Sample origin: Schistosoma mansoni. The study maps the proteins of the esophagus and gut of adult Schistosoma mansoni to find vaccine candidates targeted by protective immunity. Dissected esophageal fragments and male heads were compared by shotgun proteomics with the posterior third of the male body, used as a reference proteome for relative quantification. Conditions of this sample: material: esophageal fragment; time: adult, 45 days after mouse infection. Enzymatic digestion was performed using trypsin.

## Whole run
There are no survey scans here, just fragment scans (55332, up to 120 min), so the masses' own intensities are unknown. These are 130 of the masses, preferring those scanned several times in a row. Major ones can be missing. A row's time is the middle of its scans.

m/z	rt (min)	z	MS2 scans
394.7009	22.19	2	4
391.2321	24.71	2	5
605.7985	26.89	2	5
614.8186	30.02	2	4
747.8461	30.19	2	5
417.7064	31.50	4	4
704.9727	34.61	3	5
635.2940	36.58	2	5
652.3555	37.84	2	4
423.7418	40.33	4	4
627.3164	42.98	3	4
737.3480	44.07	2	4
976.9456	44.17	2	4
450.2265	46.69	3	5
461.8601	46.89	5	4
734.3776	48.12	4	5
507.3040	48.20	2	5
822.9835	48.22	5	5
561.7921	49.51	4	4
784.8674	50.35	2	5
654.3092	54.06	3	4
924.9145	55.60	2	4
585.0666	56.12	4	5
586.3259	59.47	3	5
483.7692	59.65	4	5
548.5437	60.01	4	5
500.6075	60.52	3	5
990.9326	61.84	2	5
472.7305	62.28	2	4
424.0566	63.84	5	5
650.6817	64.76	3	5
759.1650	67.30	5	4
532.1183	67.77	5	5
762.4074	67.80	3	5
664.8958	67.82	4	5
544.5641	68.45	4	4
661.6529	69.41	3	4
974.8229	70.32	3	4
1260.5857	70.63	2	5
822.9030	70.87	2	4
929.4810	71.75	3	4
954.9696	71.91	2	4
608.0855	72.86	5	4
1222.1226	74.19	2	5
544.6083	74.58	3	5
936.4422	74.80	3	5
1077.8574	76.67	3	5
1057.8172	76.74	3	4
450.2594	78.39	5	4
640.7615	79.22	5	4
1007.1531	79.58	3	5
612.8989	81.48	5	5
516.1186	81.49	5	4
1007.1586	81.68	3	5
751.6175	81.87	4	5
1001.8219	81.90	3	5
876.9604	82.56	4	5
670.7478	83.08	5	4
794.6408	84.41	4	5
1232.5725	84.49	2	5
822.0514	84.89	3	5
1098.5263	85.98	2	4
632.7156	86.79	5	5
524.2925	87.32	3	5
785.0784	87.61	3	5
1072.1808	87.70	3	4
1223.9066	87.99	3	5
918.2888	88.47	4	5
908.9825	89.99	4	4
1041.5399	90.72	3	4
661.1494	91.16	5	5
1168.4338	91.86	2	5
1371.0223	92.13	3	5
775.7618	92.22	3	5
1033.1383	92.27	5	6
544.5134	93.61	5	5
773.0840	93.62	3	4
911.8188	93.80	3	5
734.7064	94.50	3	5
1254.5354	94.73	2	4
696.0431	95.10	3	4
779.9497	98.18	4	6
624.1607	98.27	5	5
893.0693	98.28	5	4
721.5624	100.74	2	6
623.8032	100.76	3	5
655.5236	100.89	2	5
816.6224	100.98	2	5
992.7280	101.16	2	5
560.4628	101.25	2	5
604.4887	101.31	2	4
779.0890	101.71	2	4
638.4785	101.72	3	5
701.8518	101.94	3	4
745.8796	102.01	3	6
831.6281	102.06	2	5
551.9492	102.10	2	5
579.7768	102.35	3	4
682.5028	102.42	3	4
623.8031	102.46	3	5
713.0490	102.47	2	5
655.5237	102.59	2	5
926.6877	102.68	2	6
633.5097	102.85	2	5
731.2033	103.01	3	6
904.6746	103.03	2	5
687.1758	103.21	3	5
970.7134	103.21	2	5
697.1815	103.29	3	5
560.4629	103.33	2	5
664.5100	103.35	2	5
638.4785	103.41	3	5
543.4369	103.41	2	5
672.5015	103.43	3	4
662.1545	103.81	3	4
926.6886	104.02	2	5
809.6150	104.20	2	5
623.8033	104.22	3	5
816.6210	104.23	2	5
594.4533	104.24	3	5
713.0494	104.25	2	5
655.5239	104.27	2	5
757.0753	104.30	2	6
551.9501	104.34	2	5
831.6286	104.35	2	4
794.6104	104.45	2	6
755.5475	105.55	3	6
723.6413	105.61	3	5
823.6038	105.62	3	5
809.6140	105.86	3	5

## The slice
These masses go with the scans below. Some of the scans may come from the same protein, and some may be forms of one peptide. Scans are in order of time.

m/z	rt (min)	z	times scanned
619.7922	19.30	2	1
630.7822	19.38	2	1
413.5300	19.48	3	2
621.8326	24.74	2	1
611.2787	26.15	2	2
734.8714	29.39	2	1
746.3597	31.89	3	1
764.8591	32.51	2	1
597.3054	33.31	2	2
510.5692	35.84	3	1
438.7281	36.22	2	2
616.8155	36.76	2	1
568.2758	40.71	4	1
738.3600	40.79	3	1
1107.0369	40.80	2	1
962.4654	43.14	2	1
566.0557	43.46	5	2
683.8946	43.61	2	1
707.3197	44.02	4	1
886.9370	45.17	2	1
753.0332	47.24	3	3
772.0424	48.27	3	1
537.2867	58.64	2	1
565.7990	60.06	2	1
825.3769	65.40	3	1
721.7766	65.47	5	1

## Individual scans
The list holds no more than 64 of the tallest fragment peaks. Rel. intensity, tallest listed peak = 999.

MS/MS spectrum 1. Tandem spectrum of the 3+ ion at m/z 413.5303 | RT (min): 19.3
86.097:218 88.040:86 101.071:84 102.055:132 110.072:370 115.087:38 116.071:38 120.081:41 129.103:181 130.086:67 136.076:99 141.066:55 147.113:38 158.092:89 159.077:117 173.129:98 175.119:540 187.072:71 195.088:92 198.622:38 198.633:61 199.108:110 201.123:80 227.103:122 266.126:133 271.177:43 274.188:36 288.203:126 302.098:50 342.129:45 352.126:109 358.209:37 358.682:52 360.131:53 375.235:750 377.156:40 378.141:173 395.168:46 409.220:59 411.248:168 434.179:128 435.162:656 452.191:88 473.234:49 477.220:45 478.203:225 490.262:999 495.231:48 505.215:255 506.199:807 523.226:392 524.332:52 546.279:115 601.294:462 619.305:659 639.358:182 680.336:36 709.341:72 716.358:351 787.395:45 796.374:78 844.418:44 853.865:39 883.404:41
Possible peptides:
  QEHGAPEDSIR (confidence 99%)
From: Superoxide dismutase [Cu-Zn] (SOD, Q01137)
Annotated peaks: 86.097: imm. L/I, 88.040: imm. D, 101.071: a1, 102.055: imm. E, 110.072: imm. H, 158.092: y1-NH3, 173.129: int. SI-CO, 175.119: y1, 195.088: int. HG, 199.108: int. PE-CO, 201.123: int. SI, 227.103: int. PE, 266.126: int. HGA, 271.177: y2-NH3, 288.203: y2, 342.129: int. PED, 358.209: y3-NH3, 358.682: y6²⁺, 375.235: y3, 377.156: b3-H2O, 378.141: b3-NH3, 395.168: b3, 434.179: b4-H2O, 435.162: b4-NH3, 452.191: b4, 473.234: y4-NH3, 490.262: y4, 495.231: a5, 505.215: b5-H2O, 506.199: b5-NH3, 523.226: b5, 601.294: y5-H2O, 619.305: y5, 716.358: y6, 787.395: y7, 844.418: y8

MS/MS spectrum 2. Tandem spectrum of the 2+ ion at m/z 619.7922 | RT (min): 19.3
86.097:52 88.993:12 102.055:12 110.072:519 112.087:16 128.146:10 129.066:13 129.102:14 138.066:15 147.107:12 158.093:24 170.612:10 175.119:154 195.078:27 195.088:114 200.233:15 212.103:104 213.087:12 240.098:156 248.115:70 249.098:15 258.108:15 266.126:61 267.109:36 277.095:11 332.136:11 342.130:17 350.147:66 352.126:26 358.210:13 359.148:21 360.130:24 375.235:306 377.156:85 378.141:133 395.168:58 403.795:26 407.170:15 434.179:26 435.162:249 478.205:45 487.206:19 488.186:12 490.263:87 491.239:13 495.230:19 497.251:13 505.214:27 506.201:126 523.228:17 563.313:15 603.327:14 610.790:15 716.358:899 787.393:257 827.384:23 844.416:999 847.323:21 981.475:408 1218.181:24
The same neutral mass as scan 1, in a different charge state and at about the same time. Recurring here: scan 1's b3, b5, y1, y3, y4, y6, y7 and y8.
Possible peptides:
  QEHGAPEDSIR (confidence 99%)
From: Superoxide dismutase [Cu-Zn] (SOD, Q01137)
Annotated peaks: 86.097: imm. L/I, 102.055: imm. E, 110.072: imm. H, 112.087: imm. R-NH3, 129.066: int. GA, 158.093: y1-NH3, 175.119: y1, 195.088: int. HG, 240.098: b2-H2O, 249.098: int. EH-H2O, 258.108: b2, 266.126: int. HGA, 267.109: int. EH, 342.130: int. PED, 358.210: y3-NH3, 375.235: y3, 377.156: b3-H2O, 378.141: b3-NH3, 395.168: b3, 434.179: b4-H2O, 435.162: b4-NH3, 490.263: y4, 491.239: y9²⁺, 495.230: a5, 505.214: b5-H2O, 506.201: b5-NH3, 523.228: b5, 610.790: prec-H2O²⁺, 716.358: y6, 787.393: y7, 827.384: y8-NH3, 844.416: y8, 847.323: b8-NH3, 981.475: y9

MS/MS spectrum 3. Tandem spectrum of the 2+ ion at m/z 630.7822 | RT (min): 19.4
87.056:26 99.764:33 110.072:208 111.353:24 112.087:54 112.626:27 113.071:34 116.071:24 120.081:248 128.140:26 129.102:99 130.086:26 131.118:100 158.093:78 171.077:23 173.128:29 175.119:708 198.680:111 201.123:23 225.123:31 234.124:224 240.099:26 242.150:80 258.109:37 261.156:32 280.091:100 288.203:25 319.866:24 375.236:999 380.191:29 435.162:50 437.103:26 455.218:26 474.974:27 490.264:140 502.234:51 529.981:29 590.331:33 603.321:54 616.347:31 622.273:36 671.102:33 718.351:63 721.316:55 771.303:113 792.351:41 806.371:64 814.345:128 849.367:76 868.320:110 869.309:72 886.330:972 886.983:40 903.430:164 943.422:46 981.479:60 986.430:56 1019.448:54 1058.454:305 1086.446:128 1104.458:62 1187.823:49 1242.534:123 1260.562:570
Against scan 2, the neutral mass is about 21.98 Da heavier. Recurring here: that scan's y1, y3, y4 and y9. Moved by the same mass: that scan's b2 to 280.091.
Possible peptides:
  QEHGAPEDSIR and a sodium ion in place of a proton (+21.982 Da), position not fixed by the fragments (confidence 90%)
From: Superoxide dismutase [Cu-Zn] (SOD, Q01137)
Annotated peaks: 110.072: imm. H, 112.087: imm. R-NH3, 158.093: y1-NH3, 173.128: int. SI-CO, 175.119: y1, 201.123: int. SI, 280.091: b2, 288.203: y2, 375.236: y3, 490.264: y4, 622.273: prec-NH3²⁺, 771.303: b7, 868.320: b8-H2O, 869.309: b8-NH3, 886.330: b8, 981.479: y9, 1058.454: a10, 1086.446: b10, 1260.562: prec

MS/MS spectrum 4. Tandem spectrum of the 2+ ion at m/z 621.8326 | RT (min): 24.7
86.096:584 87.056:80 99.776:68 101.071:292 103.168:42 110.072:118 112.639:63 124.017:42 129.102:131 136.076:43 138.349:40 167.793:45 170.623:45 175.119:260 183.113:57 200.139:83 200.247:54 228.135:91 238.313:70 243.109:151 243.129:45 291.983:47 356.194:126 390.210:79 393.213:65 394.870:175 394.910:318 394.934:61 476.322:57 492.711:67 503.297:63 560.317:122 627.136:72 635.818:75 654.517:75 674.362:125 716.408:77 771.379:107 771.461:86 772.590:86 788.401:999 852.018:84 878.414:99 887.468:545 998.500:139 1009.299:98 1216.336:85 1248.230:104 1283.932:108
Possible peptides:
  LNQVNNGLQSR (confidence 99%)
From: Putative cyln2 (Cytoplasmic linker protein-115) (Clip-115) (A0A3Q0KGG5)
Annotated peaks: 86.096: imm. L/I, 87.056: imm. N, 101.071: imm. Q, 175.119: y1, 200.139: a2, 228.135: b2, 243.109: int. NQ, 356.194: b3, 390.210: y3, 503.297: y4, 560.317: y5, 674.362: y6, 771.379: y7-NH3, 788.401: y7, 887.468: y8, 998.500: y9-NH3

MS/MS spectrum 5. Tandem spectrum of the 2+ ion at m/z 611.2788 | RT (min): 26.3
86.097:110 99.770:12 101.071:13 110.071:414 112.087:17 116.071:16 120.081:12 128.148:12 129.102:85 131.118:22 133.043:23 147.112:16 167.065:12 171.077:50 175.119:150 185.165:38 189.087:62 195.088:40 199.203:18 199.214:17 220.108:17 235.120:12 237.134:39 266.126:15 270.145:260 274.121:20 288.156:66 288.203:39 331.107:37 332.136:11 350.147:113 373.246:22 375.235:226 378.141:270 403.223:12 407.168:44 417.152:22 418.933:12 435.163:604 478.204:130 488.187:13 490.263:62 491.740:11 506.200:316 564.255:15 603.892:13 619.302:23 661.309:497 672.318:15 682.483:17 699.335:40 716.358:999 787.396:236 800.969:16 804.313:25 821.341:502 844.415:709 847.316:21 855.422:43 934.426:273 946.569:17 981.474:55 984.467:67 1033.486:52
Compared with scan 1, the neutral mass is about 17.03 Da lighter. Shared peaks include that scan's y1, y2, y3, y4, y5, y6, y7 and y8. Shifted by that mass: scan 1's b3 to 378.141, b4 to 435.163, b5 to 506.200.
Possible peptides:
  [-17.0265]-QEHGAPEDSIR (confidence 99%)
From: Superoxide dismutase [Cu-Zn] (SOD, Q01137)
Annotated peaks: 86.097: imm. L/I, 101.071: imm. Q, 110.071: imm. H, 112.087: imm. R-NH3, 175.119: y1, 195.088: int. HG, 266.126: int. HGA, 288.203: y2, 350.147: a3, 375.235: y3, 378.141: b3, 407.168: a4, 417.152: b4-H2O, 435.163: b4, 478.204: a5, 488.187: b5-H2O, 490.263: y4, 506.200: b5, 619.302: y5, 699.335: y6-NH3, 716.358: y6, 787.396: y7, 844.415: y8, 847.316: b8, 981.474: y9
Another precursor seems to contribute: STVIC[+57.0215]PTC[+57.0215]QR, charge 2, m/z 611.29; its peaks: 189.087: b2, 288.156: b3, 564.255: y4, 661.309: y5, 821.341: y6, 934.426: y7, 1033.486: y8

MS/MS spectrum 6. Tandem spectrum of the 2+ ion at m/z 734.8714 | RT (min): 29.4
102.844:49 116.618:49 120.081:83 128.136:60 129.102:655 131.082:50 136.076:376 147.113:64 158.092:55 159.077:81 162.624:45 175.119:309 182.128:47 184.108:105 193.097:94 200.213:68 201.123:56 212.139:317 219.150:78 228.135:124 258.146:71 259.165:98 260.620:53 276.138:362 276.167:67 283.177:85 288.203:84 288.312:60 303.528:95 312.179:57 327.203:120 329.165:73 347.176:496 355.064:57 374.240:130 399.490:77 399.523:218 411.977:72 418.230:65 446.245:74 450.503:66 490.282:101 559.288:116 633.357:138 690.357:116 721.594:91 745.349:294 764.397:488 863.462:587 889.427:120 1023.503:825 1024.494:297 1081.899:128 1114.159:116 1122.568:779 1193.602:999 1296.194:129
Possible peptides:
  M[+15.9949]KAVC[+57.0215]VMTGTAGVK (confidence 99%)
From: Superoxide dismutase [Cu-Zn] (SOD, Q01137)
Annotated peaks: 129.102: y1-H2O, 131.082: int. TG-CO, 147.113: y1, 159.077: int. TG, 212.139: b2-CH4SO, 228.135: int. AGV, 276.138: b2, 283.177: b3-CH4SO, 329.165: b3-H2O, 347.176: b3, 374.240: y4, 446.245: b4, 633.357: y7, 764.397: y8, 863.462: y9, 1023.503: y10, 1122.568: y11, 1193.602: y12

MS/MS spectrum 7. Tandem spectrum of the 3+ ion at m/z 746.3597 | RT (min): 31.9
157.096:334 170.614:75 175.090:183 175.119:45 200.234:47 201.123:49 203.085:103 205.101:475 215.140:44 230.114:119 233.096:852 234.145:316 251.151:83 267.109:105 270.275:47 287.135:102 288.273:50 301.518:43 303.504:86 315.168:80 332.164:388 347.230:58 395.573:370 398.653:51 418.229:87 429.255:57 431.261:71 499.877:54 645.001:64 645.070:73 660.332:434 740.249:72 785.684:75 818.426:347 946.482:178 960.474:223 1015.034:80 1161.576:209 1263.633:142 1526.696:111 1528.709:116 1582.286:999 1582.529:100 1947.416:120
Possible peptides:
  TMVIHENEDDLGRGGHELSK (confidence 90%)
From: Superoxide dismutase [Cu-Zn] (SOD, Q01137)
Annotated peaks: 205.101: a2, 233.096: b2, 234.145: y2, 332.164: b3, 347.230: y3
Another precursor seems to contribute: AMESQQASLEAEAK, charge 2, m/z 746.85; its peaks: 203.085: b2, 418.229: y4, 818.426: y8, 946.482: y9, 1161.576: y11

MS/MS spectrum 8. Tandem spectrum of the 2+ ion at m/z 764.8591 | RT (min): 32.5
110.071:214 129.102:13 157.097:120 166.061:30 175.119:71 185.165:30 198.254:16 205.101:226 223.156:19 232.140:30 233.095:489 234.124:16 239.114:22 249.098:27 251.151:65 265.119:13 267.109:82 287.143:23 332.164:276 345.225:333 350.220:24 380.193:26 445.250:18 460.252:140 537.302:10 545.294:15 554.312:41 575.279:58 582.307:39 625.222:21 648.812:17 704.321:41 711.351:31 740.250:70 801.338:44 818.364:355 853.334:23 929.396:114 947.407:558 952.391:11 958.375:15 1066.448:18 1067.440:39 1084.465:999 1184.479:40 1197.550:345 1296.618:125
Possible peptides:
  TMVIHENEDDLGR (confidence 99%)
From: Superoxide dismutase [Cu-Zn] (SOD, Q01137)
Annotated peaks: 110.071: imm. H, 175.119: y1, 205.101: a2, 223.156: int. IH-CO, 232.140: y2, 233.095: b2, 239.114: int. HE-CO, 249.098: int. HE-H2O, 251.151: int. IH, 267.109: int. HE, 332.164: b3, 345.225: y3, 350.220: int. VIH, 380.193: int. IHE, 445.250: b4, 460.252: y4, 554.312: a5, 575.279: y5, 582.307: b5, 648.812: y11²⁺, 704.321: y6, 711.351: b6, 801.338: y7-NH3, 818.364: y7, 929.396: y8-H2O, 947.407: y8, 1066.448: y9-H2O, 1067.440: y9-NH3, 1084.465: y9, 1184.479: b10, 1197.550: y10, 1296.618: y11

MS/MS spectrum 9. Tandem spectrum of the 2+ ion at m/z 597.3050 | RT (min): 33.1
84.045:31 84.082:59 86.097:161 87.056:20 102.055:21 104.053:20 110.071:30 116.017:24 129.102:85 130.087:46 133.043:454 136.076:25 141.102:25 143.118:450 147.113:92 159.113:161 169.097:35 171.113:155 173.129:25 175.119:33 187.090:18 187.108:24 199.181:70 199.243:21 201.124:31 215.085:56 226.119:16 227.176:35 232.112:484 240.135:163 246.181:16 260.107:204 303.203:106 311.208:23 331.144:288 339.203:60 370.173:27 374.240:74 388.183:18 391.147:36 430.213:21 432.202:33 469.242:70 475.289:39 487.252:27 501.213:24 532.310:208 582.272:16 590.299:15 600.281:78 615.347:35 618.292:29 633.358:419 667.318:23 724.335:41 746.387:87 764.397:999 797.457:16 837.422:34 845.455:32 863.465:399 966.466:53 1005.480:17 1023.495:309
Relative to scan 6, this peptide measures about 275.13 Da lighter. Recurring here: scan 6's y1, y4, y7, y8, y9 and y10. Shifted by that mass: that scan's b4 to 171.113 (b2 here).
Possible peptides:
  AVC[+57.0215]VMTGTAGVK (confidence 99%)
From: Superoxide dismutase [Cu-Zn] (SOD, Q01137)
Annotated peaks: 84.082: imm. K-NH3, 104.053: imm. M, 129.102: y1-H2O, 130.087: y1-NH3, 133.043: imm. C(cam), 143.118: a2, 147.113: y1, 171.113: b2, 232.112: int. VC[+57.0215]-CO, 246.181: y2, 260.107: int. VC[+57.0215], 303.203: y3, 331.144: b3, 374.240: y4, 391.147: int. C[+57.0215]VM, 430.213: b4, 475.289: y5, 532.310: y6, 615.347: y7-H2O, 633.358: y7, 746.387: y8-H2O, 764.397: y8, 845.455: y9-H2O, 863.465: y9, 1005.480: y10-H2O, 1023.495: y10

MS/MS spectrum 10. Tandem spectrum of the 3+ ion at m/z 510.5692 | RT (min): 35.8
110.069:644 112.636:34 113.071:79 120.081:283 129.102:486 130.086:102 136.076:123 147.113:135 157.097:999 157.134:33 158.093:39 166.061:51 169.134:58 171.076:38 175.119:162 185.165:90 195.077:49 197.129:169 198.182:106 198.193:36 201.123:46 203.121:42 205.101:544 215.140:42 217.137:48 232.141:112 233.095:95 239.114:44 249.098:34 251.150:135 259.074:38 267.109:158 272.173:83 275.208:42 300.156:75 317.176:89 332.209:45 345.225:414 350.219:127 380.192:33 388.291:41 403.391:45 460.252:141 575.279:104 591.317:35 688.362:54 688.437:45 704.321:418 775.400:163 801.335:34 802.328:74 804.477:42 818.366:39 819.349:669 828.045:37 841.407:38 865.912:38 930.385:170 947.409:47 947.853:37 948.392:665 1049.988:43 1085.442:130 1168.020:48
Compared with scan 8, the neutral mass is about 0.98 Da heavier. The peaks in common include scan 8's b2, y1, y2, y3, y4, y5 and y6. Shifted by that mass: scan 8's y7 to 819.349, y8 to 948.392, y9 to 1085.442.
Possible peptides:
  TMVIHEN[+0.9840]EDDLGR (confidence 99%)
From: Superoxide dismutase [Cu-Zn] (SOD, Q01137)
Annotated peaks: 158.093: y1-NH3, 175.119: y1, 205.101: a2, 232.141: y2, 233.095: b2, 239.114: int. HE-CO, 249.098: int. HE-H2O, 251.150: int. IH, 267.109: int. HE, 345.225: y3, 350.219: int. VIH, 380.192: int. IHE, 460.252: y4, 575.279: y5, 704.321: y6, 801.335: y7-H2O, 802.328: y7-NH3, 819.349: y7, 930.385: y8-H2O, 948.392: y8, 1085.442: y9

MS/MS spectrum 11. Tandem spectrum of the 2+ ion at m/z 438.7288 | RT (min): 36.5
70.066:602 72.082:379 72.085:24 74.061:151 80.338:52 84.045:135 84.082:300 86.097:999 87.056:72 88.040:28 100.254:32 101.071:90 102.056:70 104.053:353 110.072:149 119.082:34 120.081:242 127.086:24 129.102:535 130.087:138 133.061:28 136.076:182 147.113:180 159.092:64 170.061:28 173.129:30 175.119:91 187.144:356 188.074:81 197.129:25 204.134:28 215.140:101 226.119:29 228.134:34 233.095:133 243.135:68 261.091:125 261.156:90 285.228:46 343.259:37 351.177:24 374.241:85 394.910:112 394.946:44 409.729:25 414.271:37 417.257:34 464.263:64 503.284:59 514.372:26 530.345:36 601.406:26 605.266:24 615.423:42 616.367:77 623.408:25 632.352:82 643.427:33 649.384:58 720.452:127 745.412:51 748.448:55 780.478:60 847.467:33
Possible peptides:
  MELELNK (confidence 99%)
From: Putative cyln2 (Cytoplasmic linker protein-115) (Clip-115) (A0A3Q0KGG5)
Annotated peaks: 84.045: imm. E-H2O, 84.082: imm. K-NH3, 86.097: imm. L/I, 87.056: imm. N, 102.056: imm. E, 104.053: imm. M, 129.102: y1-H2O, 130.087: y1-NH3, 147.113: y1, 233.095: a2, 261.091: b2, 261.156: y2, 374.241: y3, 503.284: y4, 616.367: y5, 745.412: y6

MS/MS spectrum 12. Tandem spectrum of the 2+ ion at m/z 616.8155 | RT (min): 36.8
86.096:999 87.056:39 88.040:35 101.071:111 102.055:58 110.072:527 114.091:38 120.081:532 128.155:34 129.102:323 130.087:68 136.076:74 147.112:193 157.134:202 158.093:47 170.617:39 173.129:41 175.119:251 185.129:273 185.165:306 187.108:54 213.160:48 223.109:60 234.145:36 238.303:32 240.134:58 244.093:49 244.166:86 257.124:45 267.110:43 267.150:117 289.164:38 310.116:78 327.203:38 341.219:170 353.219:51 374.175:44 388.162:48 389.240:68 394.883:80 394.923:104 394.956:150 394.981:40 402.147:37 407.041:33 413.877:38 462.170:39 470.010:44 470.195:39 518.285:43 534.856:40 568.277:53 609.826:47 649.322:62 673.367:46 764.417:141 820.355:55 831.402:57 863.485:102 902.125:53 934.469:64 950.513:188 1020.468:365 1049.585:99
Possible peptides:
  VLNEQMELEK (confidence 99%)
From: Putative cyln2 (Cytoplasmic linker protein-115) (Clip-115) (A0A3Q0KGG5)
Annotated peaks: 86.096: imm. L/I, 87.056: imm. N, 101.071: imm. Q, 102.055: imm. E, 129.102: y1-H2O, 130.087: y1-NH3, 147.112: y1, 185.165: a2, 213.160: b2, 327.203: b3, 374.175: int. MEL, 389.240: y3, 518.285: y4, 649.322: y5, 1020.468: y8

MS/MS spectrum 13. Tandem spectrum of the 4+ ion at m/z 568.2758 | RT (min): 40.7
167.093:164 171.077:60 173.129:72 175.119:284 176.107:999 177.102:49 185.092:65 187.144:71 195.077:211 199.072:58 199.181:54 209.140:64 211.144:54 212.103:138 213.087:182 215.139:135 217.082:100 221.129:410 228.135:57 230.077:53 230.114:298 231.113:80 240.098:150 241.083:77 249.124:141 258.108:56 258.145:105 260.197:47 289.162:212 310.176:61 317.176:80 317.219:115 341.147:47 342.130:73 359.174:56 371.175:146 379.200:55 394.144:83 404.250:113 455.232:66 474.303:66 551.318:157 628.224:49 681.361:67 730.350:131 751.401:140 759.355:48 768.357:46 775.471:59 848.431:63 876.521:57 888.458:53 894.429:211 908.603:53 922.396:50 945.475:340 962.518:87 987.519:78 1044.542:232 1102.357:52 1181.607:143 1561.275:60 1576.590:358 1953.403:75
Possible peptides:
  FTQETDNGPVHVH[+57.0215]AEFSGLK (confidence 25%)
  FTQETDNGPVH[+57.0215]VHAEFSGLK (confidence 10%)
Positional isomers that this scan does not fully resolve.
From: Superoxide dismutase [Cu-Zn] (SOD, Q01137), if the peptide is right
Annotated peaks for the first candidate: 221.129: a2, 231.113: b2-H2O, 249.124: b2, 258.145: int. SGL, 260.197: y2, 317.219: y3, 359.174: b3-H2O, 404.250: y4, 551.318: y5, 751.401: y7, 945.475: y8, 1044.542: y9, 1181.607: y10

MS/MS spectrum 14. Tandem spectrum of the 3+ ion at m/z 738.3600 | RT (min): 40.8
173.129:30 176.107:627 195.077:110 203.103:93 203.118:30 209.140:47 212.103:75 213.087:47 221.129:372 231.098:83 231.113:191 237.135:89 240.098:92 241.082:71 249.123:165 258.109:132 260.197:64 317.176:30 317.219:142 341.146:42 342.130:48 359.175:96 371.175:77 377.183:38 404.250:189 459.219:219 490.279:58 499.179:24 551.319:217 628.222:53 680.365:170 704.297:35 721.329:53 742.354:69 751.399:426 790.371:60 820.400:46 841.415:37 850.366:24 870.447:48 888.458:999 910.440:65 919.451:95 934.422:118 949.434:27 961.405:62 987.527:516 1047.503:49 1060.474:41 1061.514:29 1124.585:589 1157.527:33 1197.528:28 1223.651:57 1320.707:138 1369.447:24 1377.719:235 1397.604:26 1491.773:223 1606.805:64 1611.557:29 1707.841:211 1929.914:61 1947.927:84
Possible peptides:
  FTQETDNGPVHVHAEFSGLK (confidence 99%)
From: Superoxide dismutase [Cu-Zn] (SOD, Q01137)
Annotated peaks: 203.103: int. ET-CO, 209.140: int. VH-CO, 213.087: int. ET-H2O, 221.129: a2, 231.098: int. ET, 231.113: b2-H2O, 237.135: int. VH, 240.098: int. QE-H2O, 249.123: b2, 258.109: int. QE, 260.197: y2, 317.219: y3, 359.175: b3-H2O, 377.183: b3, 404.250: y4, 551.319: y5, 680.365: y6, 751.399: y7, 870.447: y8-H2O, 888.458: y8, 910.440: y17-NH3²⁺, 987.527: y9, 1124.585: y10, 1223.651: y11, 1320.707: y12, 1377.719: y13, 1491.773: y14, 1606.805: y15, 1707.841: y16, 1947.927: y18-NH3

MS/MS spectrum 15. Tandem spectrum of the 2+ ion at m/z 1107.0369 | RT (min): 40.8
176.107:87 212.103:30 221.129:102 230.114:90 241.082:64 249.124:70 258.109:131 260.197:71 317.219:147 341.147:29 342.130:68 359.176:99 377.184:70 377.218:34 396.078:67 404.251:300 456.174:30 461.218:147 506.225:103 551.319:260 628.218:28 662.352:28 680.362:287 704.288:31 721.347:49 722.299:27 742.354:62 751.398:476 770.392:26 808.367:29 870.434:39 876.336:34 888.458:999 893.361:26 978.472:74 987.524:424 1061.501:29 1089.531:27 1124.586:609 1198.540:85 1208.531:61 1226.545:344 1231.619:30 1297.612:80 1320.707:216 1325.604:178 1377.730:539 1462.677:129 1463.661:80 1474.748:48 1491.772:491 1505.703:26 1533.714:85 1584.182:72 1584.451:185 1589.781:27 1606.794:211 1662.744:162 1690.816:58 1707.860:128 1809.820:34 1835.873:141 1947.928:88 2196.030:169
Same neutral mass as scan 14, in a different charge state and at about the same time. Shared peaks include scan 14's y8, y9, y10, y12, y13, y14, y15 and y16.
Possible peptides:
  FTQETDNGPVHVHAEFSGLK (confidence 99%)
From: Superoxide dismutase [Cu-Zn] (SOD, Q01137)
Annotated peaks: 212.103: int. TQ-H2O, 221.129: a2, 230.114: int. TQ, 249.124: b2, 258.109: int. QE, 260.197: y2, 317.219: y3, 377.184: b3, 404.251: y4, 506.225: b4, 551.319: y5, 662.352: y6-H2O, 680.362: y6, 704.288: b6-H2O, 722.299: b6, 751.398: y7, 876.336: b8-NH3, 888.458: y8, 893.361: b8, 987.524: y9, 1124.586: y10, 1208.531: b11-H2O, 1226.545: b11, 1297.612: a12, 1320.707: y12, 1325.604: b12, 1377.730: y13, 1462.677: b13, 1474.748: y14-NH3, 1491.772: y14, 1533.714: b14, 1589.781: y15-NH3, 1606.794: y15, 1662.744: b15, 1690.816: y16-NH3, 1707.860: y16, 1809.820: b16, 1947.928: y18-NH3

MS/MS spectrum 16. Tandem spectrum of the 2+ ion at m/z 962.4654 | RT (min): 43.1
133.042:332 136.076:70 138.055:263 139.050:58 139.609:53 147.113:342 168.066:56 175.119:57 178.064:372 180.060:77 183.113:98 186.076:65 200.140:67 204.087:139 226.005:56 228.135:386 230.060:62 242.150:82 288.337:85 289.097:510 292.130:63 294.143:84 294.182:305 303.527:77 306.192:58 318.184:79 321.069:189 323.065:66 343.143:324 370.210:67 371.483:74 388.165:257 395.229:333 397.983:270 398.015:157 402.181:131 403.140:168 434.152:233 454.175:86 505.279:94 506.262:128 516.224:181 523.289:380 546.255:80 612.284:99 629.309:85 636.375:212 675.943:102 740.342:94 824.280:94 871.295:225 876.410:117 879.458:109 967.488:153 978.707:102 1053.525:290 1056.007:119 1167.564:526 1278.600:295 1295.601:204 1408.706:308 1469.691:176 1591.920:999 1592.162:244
Possible peptides:
  LNC[+57.0215]QLQNSSNEIQTFK (confidence 99%)
From: Putative cyln2 (Cytoplasmic linker protein-115) (Clip-115) (A0A3Q0KGG5)
Annotated peaks: 133.042: imm. C(cam), 147.113: y1, 200.140: a2, 228.135: b2, 242.150: int. QL, 289.097: int. C[+57.0215]Q, 294.182: y2, 370.210: int. QLQ, 388.165: b3, 395.229: y3, 402.181: int. C[+57.0215]QL, 403.140: int. NC[+57.0215]Q, 505.279: y4-H2O, 506.262: y4-NH3, 516.224: b4, 523.289: y4, 612.284: b5-NH3, 629.309: b5, 636.375: y5, 740.342: b6-NH3, 879.458: y7, 1053.525: y9, 1167.564: y10, 1278.600: y11-NH3, 1408.706: y12

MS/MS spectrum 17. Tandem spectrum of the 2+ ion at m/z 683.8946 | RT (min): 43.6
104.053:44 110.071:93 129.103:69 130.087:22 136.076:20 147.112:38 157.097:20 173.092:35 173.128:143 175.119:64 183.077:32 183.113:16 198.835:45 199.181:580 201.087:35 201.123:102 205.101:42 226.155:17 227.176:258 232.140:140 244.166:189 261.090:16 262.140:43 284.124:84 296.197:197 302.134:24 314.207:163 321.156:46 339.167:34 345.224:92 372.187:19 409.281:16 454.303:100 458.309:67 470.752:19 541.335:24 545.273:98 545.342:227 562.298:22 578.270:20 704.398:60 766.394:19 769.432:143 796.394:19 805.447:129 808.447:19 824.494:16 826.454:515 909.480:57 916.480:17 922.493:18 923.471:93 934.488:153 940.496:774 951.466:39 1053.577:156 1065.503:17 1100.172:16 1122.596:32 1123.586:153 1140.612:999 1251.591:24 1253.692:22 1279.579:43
Possible peptides:
  LISLNGSHSIIGR (confidence 99%)
From: Superoxide dismutase [Cu-Zn] (SOD, Q01137)
Annotated peaks: 110.071: imm. H, 173.128: int. IS-CO, 175.119: y1, 183.113: int. IS-H2O, 199.181: a2, 201.123: int. IS, 227.176: b2, 232.140: y2, 296.197: b3-H2O, 314.207: b3, 345.224: y3, 372.187: int. SLNG, 409.281: b4-H2O, 458.309: y4, 470.752: y9²⁺, 541.335: b5, 545.342: y5, 562.298: y11-NH3²⁺, 769.432: y7, 808.447: y8-H2O, 826.454: y8, 909.480: b9, 922.493: y9-H2O, 923.471: y9-NH3, 940.496: y9, 1053.577: y10, 1122.596: y11-H2O, 1123.586: y11-NH3, 1140.612: y11, 1253.692: y12
Another precursor seems to contribute: EATMETYSPLPK, charge 2, m/z 683.83; its peaks: 147.112: y1, 201.087: b2, 244.166: y2, 302.134: b3, 454.303: y4, 704.398: y6, 805.447: y7, 934.488: y8

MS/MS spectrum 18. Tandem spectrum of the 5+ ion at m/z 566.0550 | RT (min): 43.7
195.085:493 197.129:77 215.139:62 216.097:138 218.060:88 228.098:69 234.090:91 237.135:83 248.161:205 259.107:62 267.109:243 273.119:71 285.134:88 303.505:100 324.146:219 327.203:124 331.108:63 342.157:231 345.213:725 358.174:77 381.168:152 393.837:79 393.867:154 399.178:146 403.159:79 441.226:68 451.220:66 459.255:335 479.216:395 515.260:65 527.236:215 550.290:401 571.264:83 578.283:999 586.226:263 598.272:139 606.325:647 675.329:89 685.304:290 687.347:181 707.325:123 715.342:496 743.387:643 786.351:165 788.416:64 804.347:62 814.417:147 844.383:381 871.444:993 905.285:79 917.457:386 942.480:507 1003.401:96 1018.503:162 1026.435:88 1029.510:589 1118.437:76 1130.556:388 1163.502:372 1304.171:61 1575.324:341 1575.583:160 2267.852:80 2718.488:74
Possible peptides:
  HGFHVHEFGDTTNGC[+57.0215]TSAGAHFNPTK (confidence 99%)
From: Superoxide dismutase [Cu-Zn] (SOD, Q01137)
Annotated peaks: 195.085: b2, 216.097: int. TN, 218.060: int. GC[+57.0215], 237.135: int. HV, 248.161: y2, 267.109: int. HE, 273.119: int. TNG, 285.134: int. FH, 324.146: b3-H2O, 327.203: y3-H2O, 342.157: b3, 345.213: y3, 358.174: b6²⁺, 399.178: int. HFN, 441.226: int. GFHV, 451.220: a4, 459.255: y4, 479.216: b4, 515.260: y10²⁺, 527.236: y24⁵⁺, 550.290: a5, 578.283: b5, 606.325: y5, 687.347: a6, 715.342: b6, 743.387: y6, 814.417: y7, 844.383: b7, 871.444: y8, 942.480: y9, 1029.510: y10, 1130.556: y11, 1163.502: b10

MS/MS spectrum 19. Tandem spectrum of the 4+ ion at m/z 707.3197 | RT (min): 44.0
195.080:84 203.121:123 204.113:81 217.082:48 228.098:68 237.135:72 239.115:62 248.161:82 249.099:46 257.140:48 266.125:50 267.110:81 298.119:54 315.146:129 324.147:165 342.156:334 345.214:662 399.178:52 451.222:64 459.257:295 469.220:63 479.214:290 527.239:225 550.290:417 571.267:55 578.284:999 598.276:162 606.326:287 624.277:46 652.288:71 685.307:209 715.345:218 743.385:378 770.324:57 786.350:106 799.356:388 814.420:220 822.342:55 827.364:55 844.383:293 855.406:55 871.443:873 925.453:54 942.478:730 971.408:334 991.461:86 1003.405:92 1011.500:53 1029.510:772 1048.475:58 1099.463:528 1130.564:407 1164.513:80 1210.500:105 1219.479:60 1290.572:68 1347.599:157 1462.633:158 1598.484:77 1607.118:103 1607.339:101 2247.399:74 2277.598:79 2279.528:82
The same neutral mass as scan 18, in a different charge state and at about the same time. The peaks in common include that scan's y4, y5, y6, y7, y8, y9, y10 and y11.
Possible peptides:
  HGFHVHEFGDTTNGC[+57.0215]TSAGAHFNPTK (confidence 99%)
From: Superoxide dismutase [Cu-Zn] (SOD, Q01137)
Annotated peaks: 217.082: int. DT, 237.135: int. HV, 239.115: int. HE-CO, 248.161: y2, 249.099: int. HE-H2O, 266.125: int. GAH, 267.110: int. HE, 324.147: b3-H2O, 342.156: b3, 345.214: y3, 399.178: int. HFN, 451.222: a4, 459.257: y4, 479.214: b4, 550.290: a5, 578.284: b5, 606.326: y5, 715.345: b6, 743.385: y6, 814.420: y7, 844.383: b7, 871.443: y8, 925.453: y9-NH3, 942.478: y9, 991.461: b8, 1011.500: y10-H2O, 1029.510: y10, 1048.475: b9, 1130.564: y11, 1347.599: y13

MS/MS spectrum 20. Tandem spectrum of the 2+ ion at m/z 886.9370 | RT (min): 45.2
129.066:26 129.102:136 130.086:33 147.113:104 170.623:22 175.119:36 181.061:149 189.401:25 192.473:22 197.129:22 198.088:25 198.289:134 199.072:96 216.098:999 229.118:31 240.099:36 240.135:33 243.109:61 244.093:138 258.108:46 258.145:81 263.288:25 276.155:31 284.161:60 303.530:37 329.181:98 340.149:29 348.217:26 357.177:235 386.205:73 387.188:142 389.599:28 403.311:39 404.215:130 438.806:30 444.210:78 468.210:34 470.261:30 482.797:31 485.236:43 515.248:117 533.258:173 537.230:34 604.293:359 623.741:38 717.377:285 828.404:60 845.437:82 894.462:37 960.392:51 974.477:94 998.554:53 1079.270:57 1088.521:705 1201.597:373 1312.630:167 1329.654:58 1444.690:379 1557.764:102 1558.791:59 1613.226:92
Possible peptides:
  SQIDQLNEQLAEQEK (confidence 99%)
From: Putative cyln2 (Cytoplasmic linker protein-115) (Clip-115) (A0A3Q0KGG5)
Annotated peaks: 129.102: y1-H2O, 130.086: y1-NH3, 147.113: y1, 198.088: b2-H2O, 199.072: b2-NH3, 216.098: b2, 229.118: int. ID, 240.099: int. EQ-H2O, 244.093: int. DQ, 258.108: int. EQ, 258.145: y2-H2O, 276.155: y2, 329.181: b3, 357.177: int. QID, 386.205: y3-H2O, 387.188: y3-NH3, 404.215: y3, 444.210: b4, 470.261: int. IDQL, 485.236: int. QIDQ, 515.248: y4-H2O, 533.258: y4, 604.293: y5, 717.377: y6, 828.404: y7-NH3, 845.437: y7, 974.477: y8, 1088.521: y9, 1201.597: y10, 1312.630: y11-NH3, 1329.654: y11, 1444.690: y12, 1557.764: y13

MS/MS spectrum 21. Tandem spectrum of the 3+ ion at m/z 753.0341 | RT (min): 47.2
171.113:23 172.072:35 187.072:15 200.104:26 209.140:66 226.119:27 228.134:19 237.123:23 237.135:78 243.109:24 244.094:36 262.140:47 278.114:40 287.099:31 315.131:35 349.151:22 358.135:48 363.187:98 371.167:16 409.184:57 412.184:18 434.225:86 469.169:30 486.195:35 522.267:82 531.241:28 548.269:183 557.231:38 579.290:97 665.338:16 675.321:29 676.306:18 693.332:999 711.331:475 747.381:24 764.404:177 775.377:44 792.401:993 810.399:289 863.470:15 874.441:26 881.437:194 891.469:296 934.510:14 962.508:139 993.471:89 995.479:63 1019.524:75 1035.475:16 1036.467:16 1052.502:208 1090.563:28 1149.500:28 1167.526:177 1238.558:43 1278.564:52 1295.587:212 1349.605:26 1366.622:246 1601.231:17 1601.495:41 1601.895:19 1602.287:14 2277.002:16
Possible peptides:
  HVGDLGNVVAGADGNAVYNATDK (confidence 99%)
From: Superoxide dismutase [Cu-Zn] (SOD, Q01137)
Annotated peaks: 171.113: int. LG, 172.072: int. GN, 187.072: int. AD, 200.104: int. AGA, 209.140: a2, 228.134: int. VAG, 237.135: b2, 243.109: int. GNA, 244.094: int. GAD, 262.140: y2, 278.114: int. YN, 287.099: int. DGN, 315.131: int. AGAD, 349.151: int. YNA, 358.135: int. ADGN, 363.187: y3, 409.184: b4, 434.225: y4, 522.267: b5, 531.241: y5-NH3, 548.269: y5, 579.290: b6, 665.338: a7, 675.321: b7-H2O, 676.306: b7-NH3, 693.332: b7, 711.331: y6, 764.404: a8, 775.377: b8-NH3, 792.401: b8, 810.399: y7, 863.470: a9, 874.441: b9-NH3, 881.437: y8, 891.469: b9, 934.510: a10, 962.508: b10, 995.479: y9, 1019.524: b11, 1035.475: y10-NH3, 1052.502: y10, 1090.563: b12, 1167.526: y11, 1238.558: y12, 1278.564: y13-NH3, 1295.587: y13, 1349.605: y14-NH3, 1366.622: y14

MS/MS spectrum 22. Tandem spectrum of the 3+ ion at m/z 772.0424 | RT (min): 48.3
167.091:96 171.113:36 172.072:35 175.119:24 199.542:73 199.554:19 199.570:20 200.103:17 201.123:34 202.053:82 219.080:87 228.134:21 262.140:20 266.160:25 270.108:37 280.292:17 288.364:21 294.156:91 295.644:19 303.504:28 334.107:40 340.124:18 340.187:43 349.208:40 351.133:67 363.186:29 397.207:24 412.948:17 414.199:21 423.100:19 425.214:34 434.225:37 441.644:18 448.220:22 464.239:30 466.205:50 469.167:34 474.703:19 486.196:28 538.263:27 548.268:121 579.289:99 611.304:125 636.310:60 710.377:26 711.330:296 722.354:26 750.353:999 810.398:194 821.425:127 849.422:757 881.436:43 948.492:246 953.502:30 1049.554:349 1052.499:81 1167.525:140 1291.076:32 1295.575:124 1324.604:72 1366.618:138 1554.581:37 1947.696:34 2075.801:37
Against scan 21, the neutral mass is about 57.02 Da heavier. The peaks in common include that scan's y5, y6, y7, y8, y10, y11, y13 and y14. Shifted by that mass: that scan's b2 to 294.156, b4 to 466.205, b5 to 579.289, b6 to 636.310, b7 to 750.353.
Possible peptides:
  [+57.0215]-HVGDLGNVVAGADGNAVYNATDK (confidence 65%)
  H[+57.0215]VGDLGNVVAGADGNAVYNATDK (confidence 10%)
Positional isomers that this scan does not fully resolve.
From: Superoxide dismutase [Cu-Zn] (SOD, Q01137), if the peptide is right
Annotated peaks for the first candidate: 167.091: a1, 171.113: int. LG, 172.072: int. GN, 200.103: int. AGA, 228.134: int. VAG, 262.140: y2, 266.160: a2, 294.156: b2, 363.186: y3, 425.214: b8²⁺, 434.225: y4, 448.220: int. NAVY, 466.205: b4, 548.268: y5, 579.289: b5, 636.310: b6, 711.330: y6, 722.354: a7, 750.353: b7, 810.398: y7, 821.425: a8, 849.422: b8, 881.436: y8, 948.492: b9, 1052.499: y10, 1167.525: y11, 1295.575: y13, 1366.618: y14

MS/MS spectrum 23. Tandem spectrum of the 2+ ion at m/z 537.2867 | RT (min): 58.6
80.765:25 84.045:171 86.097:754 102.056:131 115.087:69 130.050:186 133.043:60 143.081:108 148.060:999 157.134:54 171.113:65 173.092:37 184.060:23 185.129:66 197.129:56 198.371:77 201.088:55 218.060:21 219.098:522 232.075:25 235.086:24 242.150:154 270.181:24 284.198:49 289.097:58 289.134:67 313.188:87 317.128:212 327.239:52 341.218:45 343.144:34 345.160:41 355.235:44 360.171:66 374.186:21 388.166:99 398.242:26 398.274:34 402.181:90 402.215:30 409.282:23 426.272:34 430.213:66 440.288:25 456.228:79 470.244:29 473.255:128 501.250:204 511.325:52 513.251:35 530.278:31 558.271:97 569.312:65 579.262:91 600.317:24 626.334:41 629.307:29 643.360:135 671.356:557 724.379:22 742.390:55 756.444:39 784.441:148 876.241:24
Possible peptides:
  LAC[+57.0215]GVIGLAAE (confidence 99%)
From: Superoxide dismutase [Cu-Zn] (SOD, Q01137)
Annotated peaks: 84.045: imm. E-H2O, 86.097: imm. L/I, 102.056: imm. E, 115.087: int. AA-CO, 130.050: y1-H2O, 133.043: imm. C(cam), 143.081: int. AA, 148.060: y1, 157.134: a2, 171.113: int. IG, 185.129: b2, 201.088: y2-H2O, 218.060: int. C[+57.0215]G, 219.098: y2, 232.075: int. AC[+57.0215], 242.150: int. GLA, 270.181: int. GVI, 284.198: int. IGL, 289.097: int. AC[+57.0215]G, 313.188: int. GLAA, 317.128: int. C[+57.0215]GV, 345.160: b3, 355.235: int. IGLA, 374.186: a4, 388.166: int. AC[+57.0215]GV, 402.181: b4, 430.213: int. C[+57.0215]GVI, 473.255: a5, 501.250: b5, 643.360: a7, 671.356: b7, 756.444: a8, 784.441: b8

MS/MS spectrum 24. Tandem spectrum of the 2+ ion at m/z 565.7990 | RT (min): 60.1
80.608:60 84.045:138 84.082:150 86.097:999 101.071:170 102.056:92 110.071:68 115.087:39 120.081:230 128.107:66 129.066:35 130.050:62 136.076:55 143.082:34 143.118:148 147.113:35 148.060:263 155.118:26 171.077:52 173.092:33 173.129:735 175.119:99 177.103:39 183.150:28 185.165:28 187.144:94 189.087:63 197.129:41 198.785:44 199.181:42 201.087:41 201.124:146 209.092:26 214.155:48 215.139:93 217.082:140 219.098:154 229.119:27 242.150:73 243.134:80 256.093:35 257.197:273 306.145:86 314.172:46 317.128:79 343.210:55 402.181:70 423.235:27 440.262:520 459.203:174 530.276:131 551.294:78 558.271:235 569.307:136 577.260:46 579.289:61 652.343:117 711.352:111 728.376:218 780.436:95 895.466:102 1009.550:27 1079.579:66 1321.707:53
Relative to scan 23, this peptide measures about 57.02 Da heavier. Recurring here: scan 23's y1 and y2. Moved by the same mass: that scan's b2 to 242.150, b3 to 402.181, b4 to 459.203, b5 to 558.271, b7 to 728.376.
Possible peptides:
  [+57.0215]-LAC[+57.0215]GVIGLAAE (confidence 70%)
From: Superoxide dismutase [Cu-Zn] (SOD, Q01137), if the peptide is right
Annotated peaks: 84.045: imm. E-H2O, 86.097: imm. L/I, 102.056: imm. E, 130.050: y1-H2O, 143.118: a1, 148.060: y1, 201.087: y2-H2O, 214.155: a2, 219.098: y2, 242.150: b2, 317.128: int. C[+57.0215]GV, 402.181: b3, 459.203: b4, 530.276: a5, 558.271: b5, 728.376: b7

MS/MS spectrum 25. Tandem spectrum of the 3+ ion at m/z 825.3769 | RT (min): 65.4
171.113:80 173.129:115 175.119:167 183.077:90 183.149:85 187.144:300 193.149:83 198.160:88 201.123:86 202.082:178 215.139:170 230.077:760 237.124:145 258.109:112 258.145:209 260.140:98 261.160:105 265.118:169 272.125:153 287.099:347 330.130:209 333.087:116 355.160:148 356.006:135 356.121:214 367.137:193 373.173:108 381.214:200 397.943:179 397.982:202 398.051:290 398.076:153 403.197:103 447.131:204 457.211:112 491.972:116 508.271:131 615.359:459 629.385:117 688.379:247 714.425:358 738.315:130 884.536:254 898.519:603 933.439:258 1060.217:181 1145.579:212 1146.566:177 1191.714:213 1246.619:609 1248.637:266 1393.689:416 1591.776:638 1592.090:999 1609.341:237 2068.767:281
Possible peptides:
  NDGC[+57.0215]VDGVTYFTC[+57.0215]SPLHGIFSK (confidence 90%)
From: Putative cyln2 (Cytoplasmic linker protein-115) (Clip-115) (A0A3Q0KGG5)
Annotated peaks: 202.082: a2, 230.077: b2, 258.145: int. GVT, 272.125: int. VDG, 287.099: b3, 333.087: int. DGC[+57.0215], 373.173: int. DGVT, 381.214: y3, 447.131: b4, 688.379: y6, 898.519: y8, 1145.579: y10, 1246.619: y11, 1393.689: y12

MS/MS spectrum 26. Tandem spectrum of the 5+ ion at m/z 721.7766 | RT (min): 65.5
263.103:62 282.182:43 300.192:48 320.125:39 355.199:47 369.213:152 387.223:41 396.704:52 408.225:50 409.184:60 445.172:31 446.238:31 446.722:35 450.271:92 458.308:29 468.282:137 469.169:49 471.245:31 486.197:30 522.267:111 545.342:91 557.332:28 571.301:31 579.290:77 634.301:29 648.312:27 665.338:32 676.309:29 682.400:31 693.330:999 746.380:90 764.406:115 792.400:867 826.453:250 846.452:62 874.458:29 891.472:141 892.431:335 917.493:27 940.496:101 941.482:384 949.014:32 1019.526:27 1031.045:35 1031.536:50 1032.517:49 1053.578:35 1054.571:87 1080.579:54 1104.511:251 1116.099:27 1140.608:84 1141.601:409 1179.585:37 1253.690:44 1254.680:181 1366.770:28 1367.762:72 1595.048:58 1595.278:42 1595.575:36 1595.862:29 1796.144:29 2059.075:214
Relative to scan 21, this peptide measures about 1347.77 Da heavier. The peaks in common include that scan's b4, b5, b6, b7, b8, b9 and b11. Moved by the same mass: that scan's y6 to 2059.075 (y19 here).
Possible peptides:
  HVGDLGNVVAGADGNAVYNATDKLISLNGSHSIIGR (confidence 90%)
From: Superoxide dismutase [Cu-Zn] (SOD, Q01137)
Annotated peaks: 396.704: b8²⁺, 409.184: b4, 446.238: b9²⁺, 458.308: y4, 522.267: b5, 545.342: y5, 579.290: b6, 665.338: a7, 676.309: b7-NH3, 682.400: y6, 693.330: b7, 764.406: a8, 792.400: b8, 826.453: y8, 891.472: b9, 940.496: y9, 1019.526: b11, 1053.578: y10, 1140.608: y11, 1253.690: y12, 1366.770: y13, 2059.075: y19

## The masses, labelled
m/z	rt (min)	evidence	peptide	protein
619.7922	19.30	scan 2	QEHGAPEDSIR	SOD
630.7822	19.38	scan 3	QEHGAPEDSIR + a sodium ion in place of a proton (+21.982 Da) (site open)	SOD
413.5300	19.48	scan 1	QEHGAPEDSIR	SOD
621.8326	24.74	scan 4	LNQVNNGLQSR	Putative cyln2 (Cytoplasmic linker protein-115) (Clip-115) (A0A3Q0KGG5)
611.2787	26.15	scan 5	[-17.0265]-QEHGAPEDSIR	SOD
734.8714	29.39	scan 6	M[+15.9949]KAVC[+57.0215]VMTGTAGVK	SOD
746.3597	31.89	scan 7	TMVIHENEDDLGRGGHELSK	SOD
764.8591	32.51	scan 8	TMVIHENEDDLGR	SOD
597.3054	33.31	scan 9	AVC[+57.0215]VMTGTAGVK	SOD
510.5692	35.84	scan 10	TMVIHEN[+0.9840]EDDLGR	SOD
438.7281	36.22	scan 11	MELELNK	Putative cyln2 (Cytoplasmic linker protein-115) (Clip-115) (A0A3Q0KGG5)
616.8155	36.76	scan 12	VLNEQMELEK	Putative cyln2 (Cytoplasmic linker protein-115) (Clip-115) (A0A3Q0KGG5)
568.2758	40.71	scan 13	FTQETDNGPVHVH[+57.0215]AEFSGLK (only a guess)	SOD, if the peptide is right
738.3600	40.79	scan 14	FTQETDNGPVHVHAEFSGLK	SOD
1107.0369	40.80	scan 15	FTQETDNGPVHVHAEFSGLK	SOD
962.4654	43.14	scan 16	LNC[+57.0215]QLQNSSNEIQTFK	Putative cyln2 (Cytoplasmic linker protein-115) (Clip-115) (A0A3Q0KGG5)
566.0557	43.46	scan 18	HGFHVHEFGDTTNGC[+57.0215]TSAGAHFNPTK	SOD
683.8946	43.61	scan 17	LISLNGSHSIIGR	SOD
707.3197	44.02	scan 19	HGFHVHEFGDTTNGC[+57.0215]TSAGAHFNPTK	SOD
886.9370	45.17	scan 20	SQIDQLNEQLAEQEK	Putative cyln2 (Cytoplasmic linker protein-115) (Clip-115) (A0A3Q0KGG5)
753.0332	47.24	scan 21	HVGDLGNVVAGADGNAVYNATDK	SOD
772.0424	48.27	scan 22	[+57.0215]-HVGDLGNVVAGADGNAVYNATDK (uncertain)	SOD, if the peptide is right
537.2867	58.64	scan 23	LAC[+57.0215]GVIGLAAE	SOD
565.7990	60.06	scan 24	[+57.0215]-LAC[+57.0215]GVIGLAAE (uncertain)	SOD, if the peptide is right
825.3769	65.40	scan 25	NDGC[+57.0215]VDGVTYFTC[+57.0215]SPLHGIFSK	Putative cyln2 (Cytoplasmic linker protein-115) (Clip-115) (A0A3Q0KGG5)
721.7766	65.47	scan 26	HVGDLGNVVAGADGNAVYNATDKLISLNGSHSIIGR	SOD

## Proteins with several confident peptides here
- Scans 1, 2, 3, 5, 6, 7, 8, 9, 10, 14, 15, 17, 18, 19, 21, 23 and 26: 11 peptides of Superoxide dismutase [Cu-Zn] (SOD, Q01137). These scans cover residues 1-14, 19-38, 42-134 and 143-153 of its 153 residues. Scans 13, 22 and 24 may belong here too.
- Scans 4, 11, 12, 16, 20 and 25: 6 peptides of Putative cyln2 (Cytoplasmic linker protein-115) (Clip-115) (A0A3Q0KGG5). These scans cover residues 59-80, 256-266, 420-426, 522-537, 556-570 and 875-884 of its 1086 residues.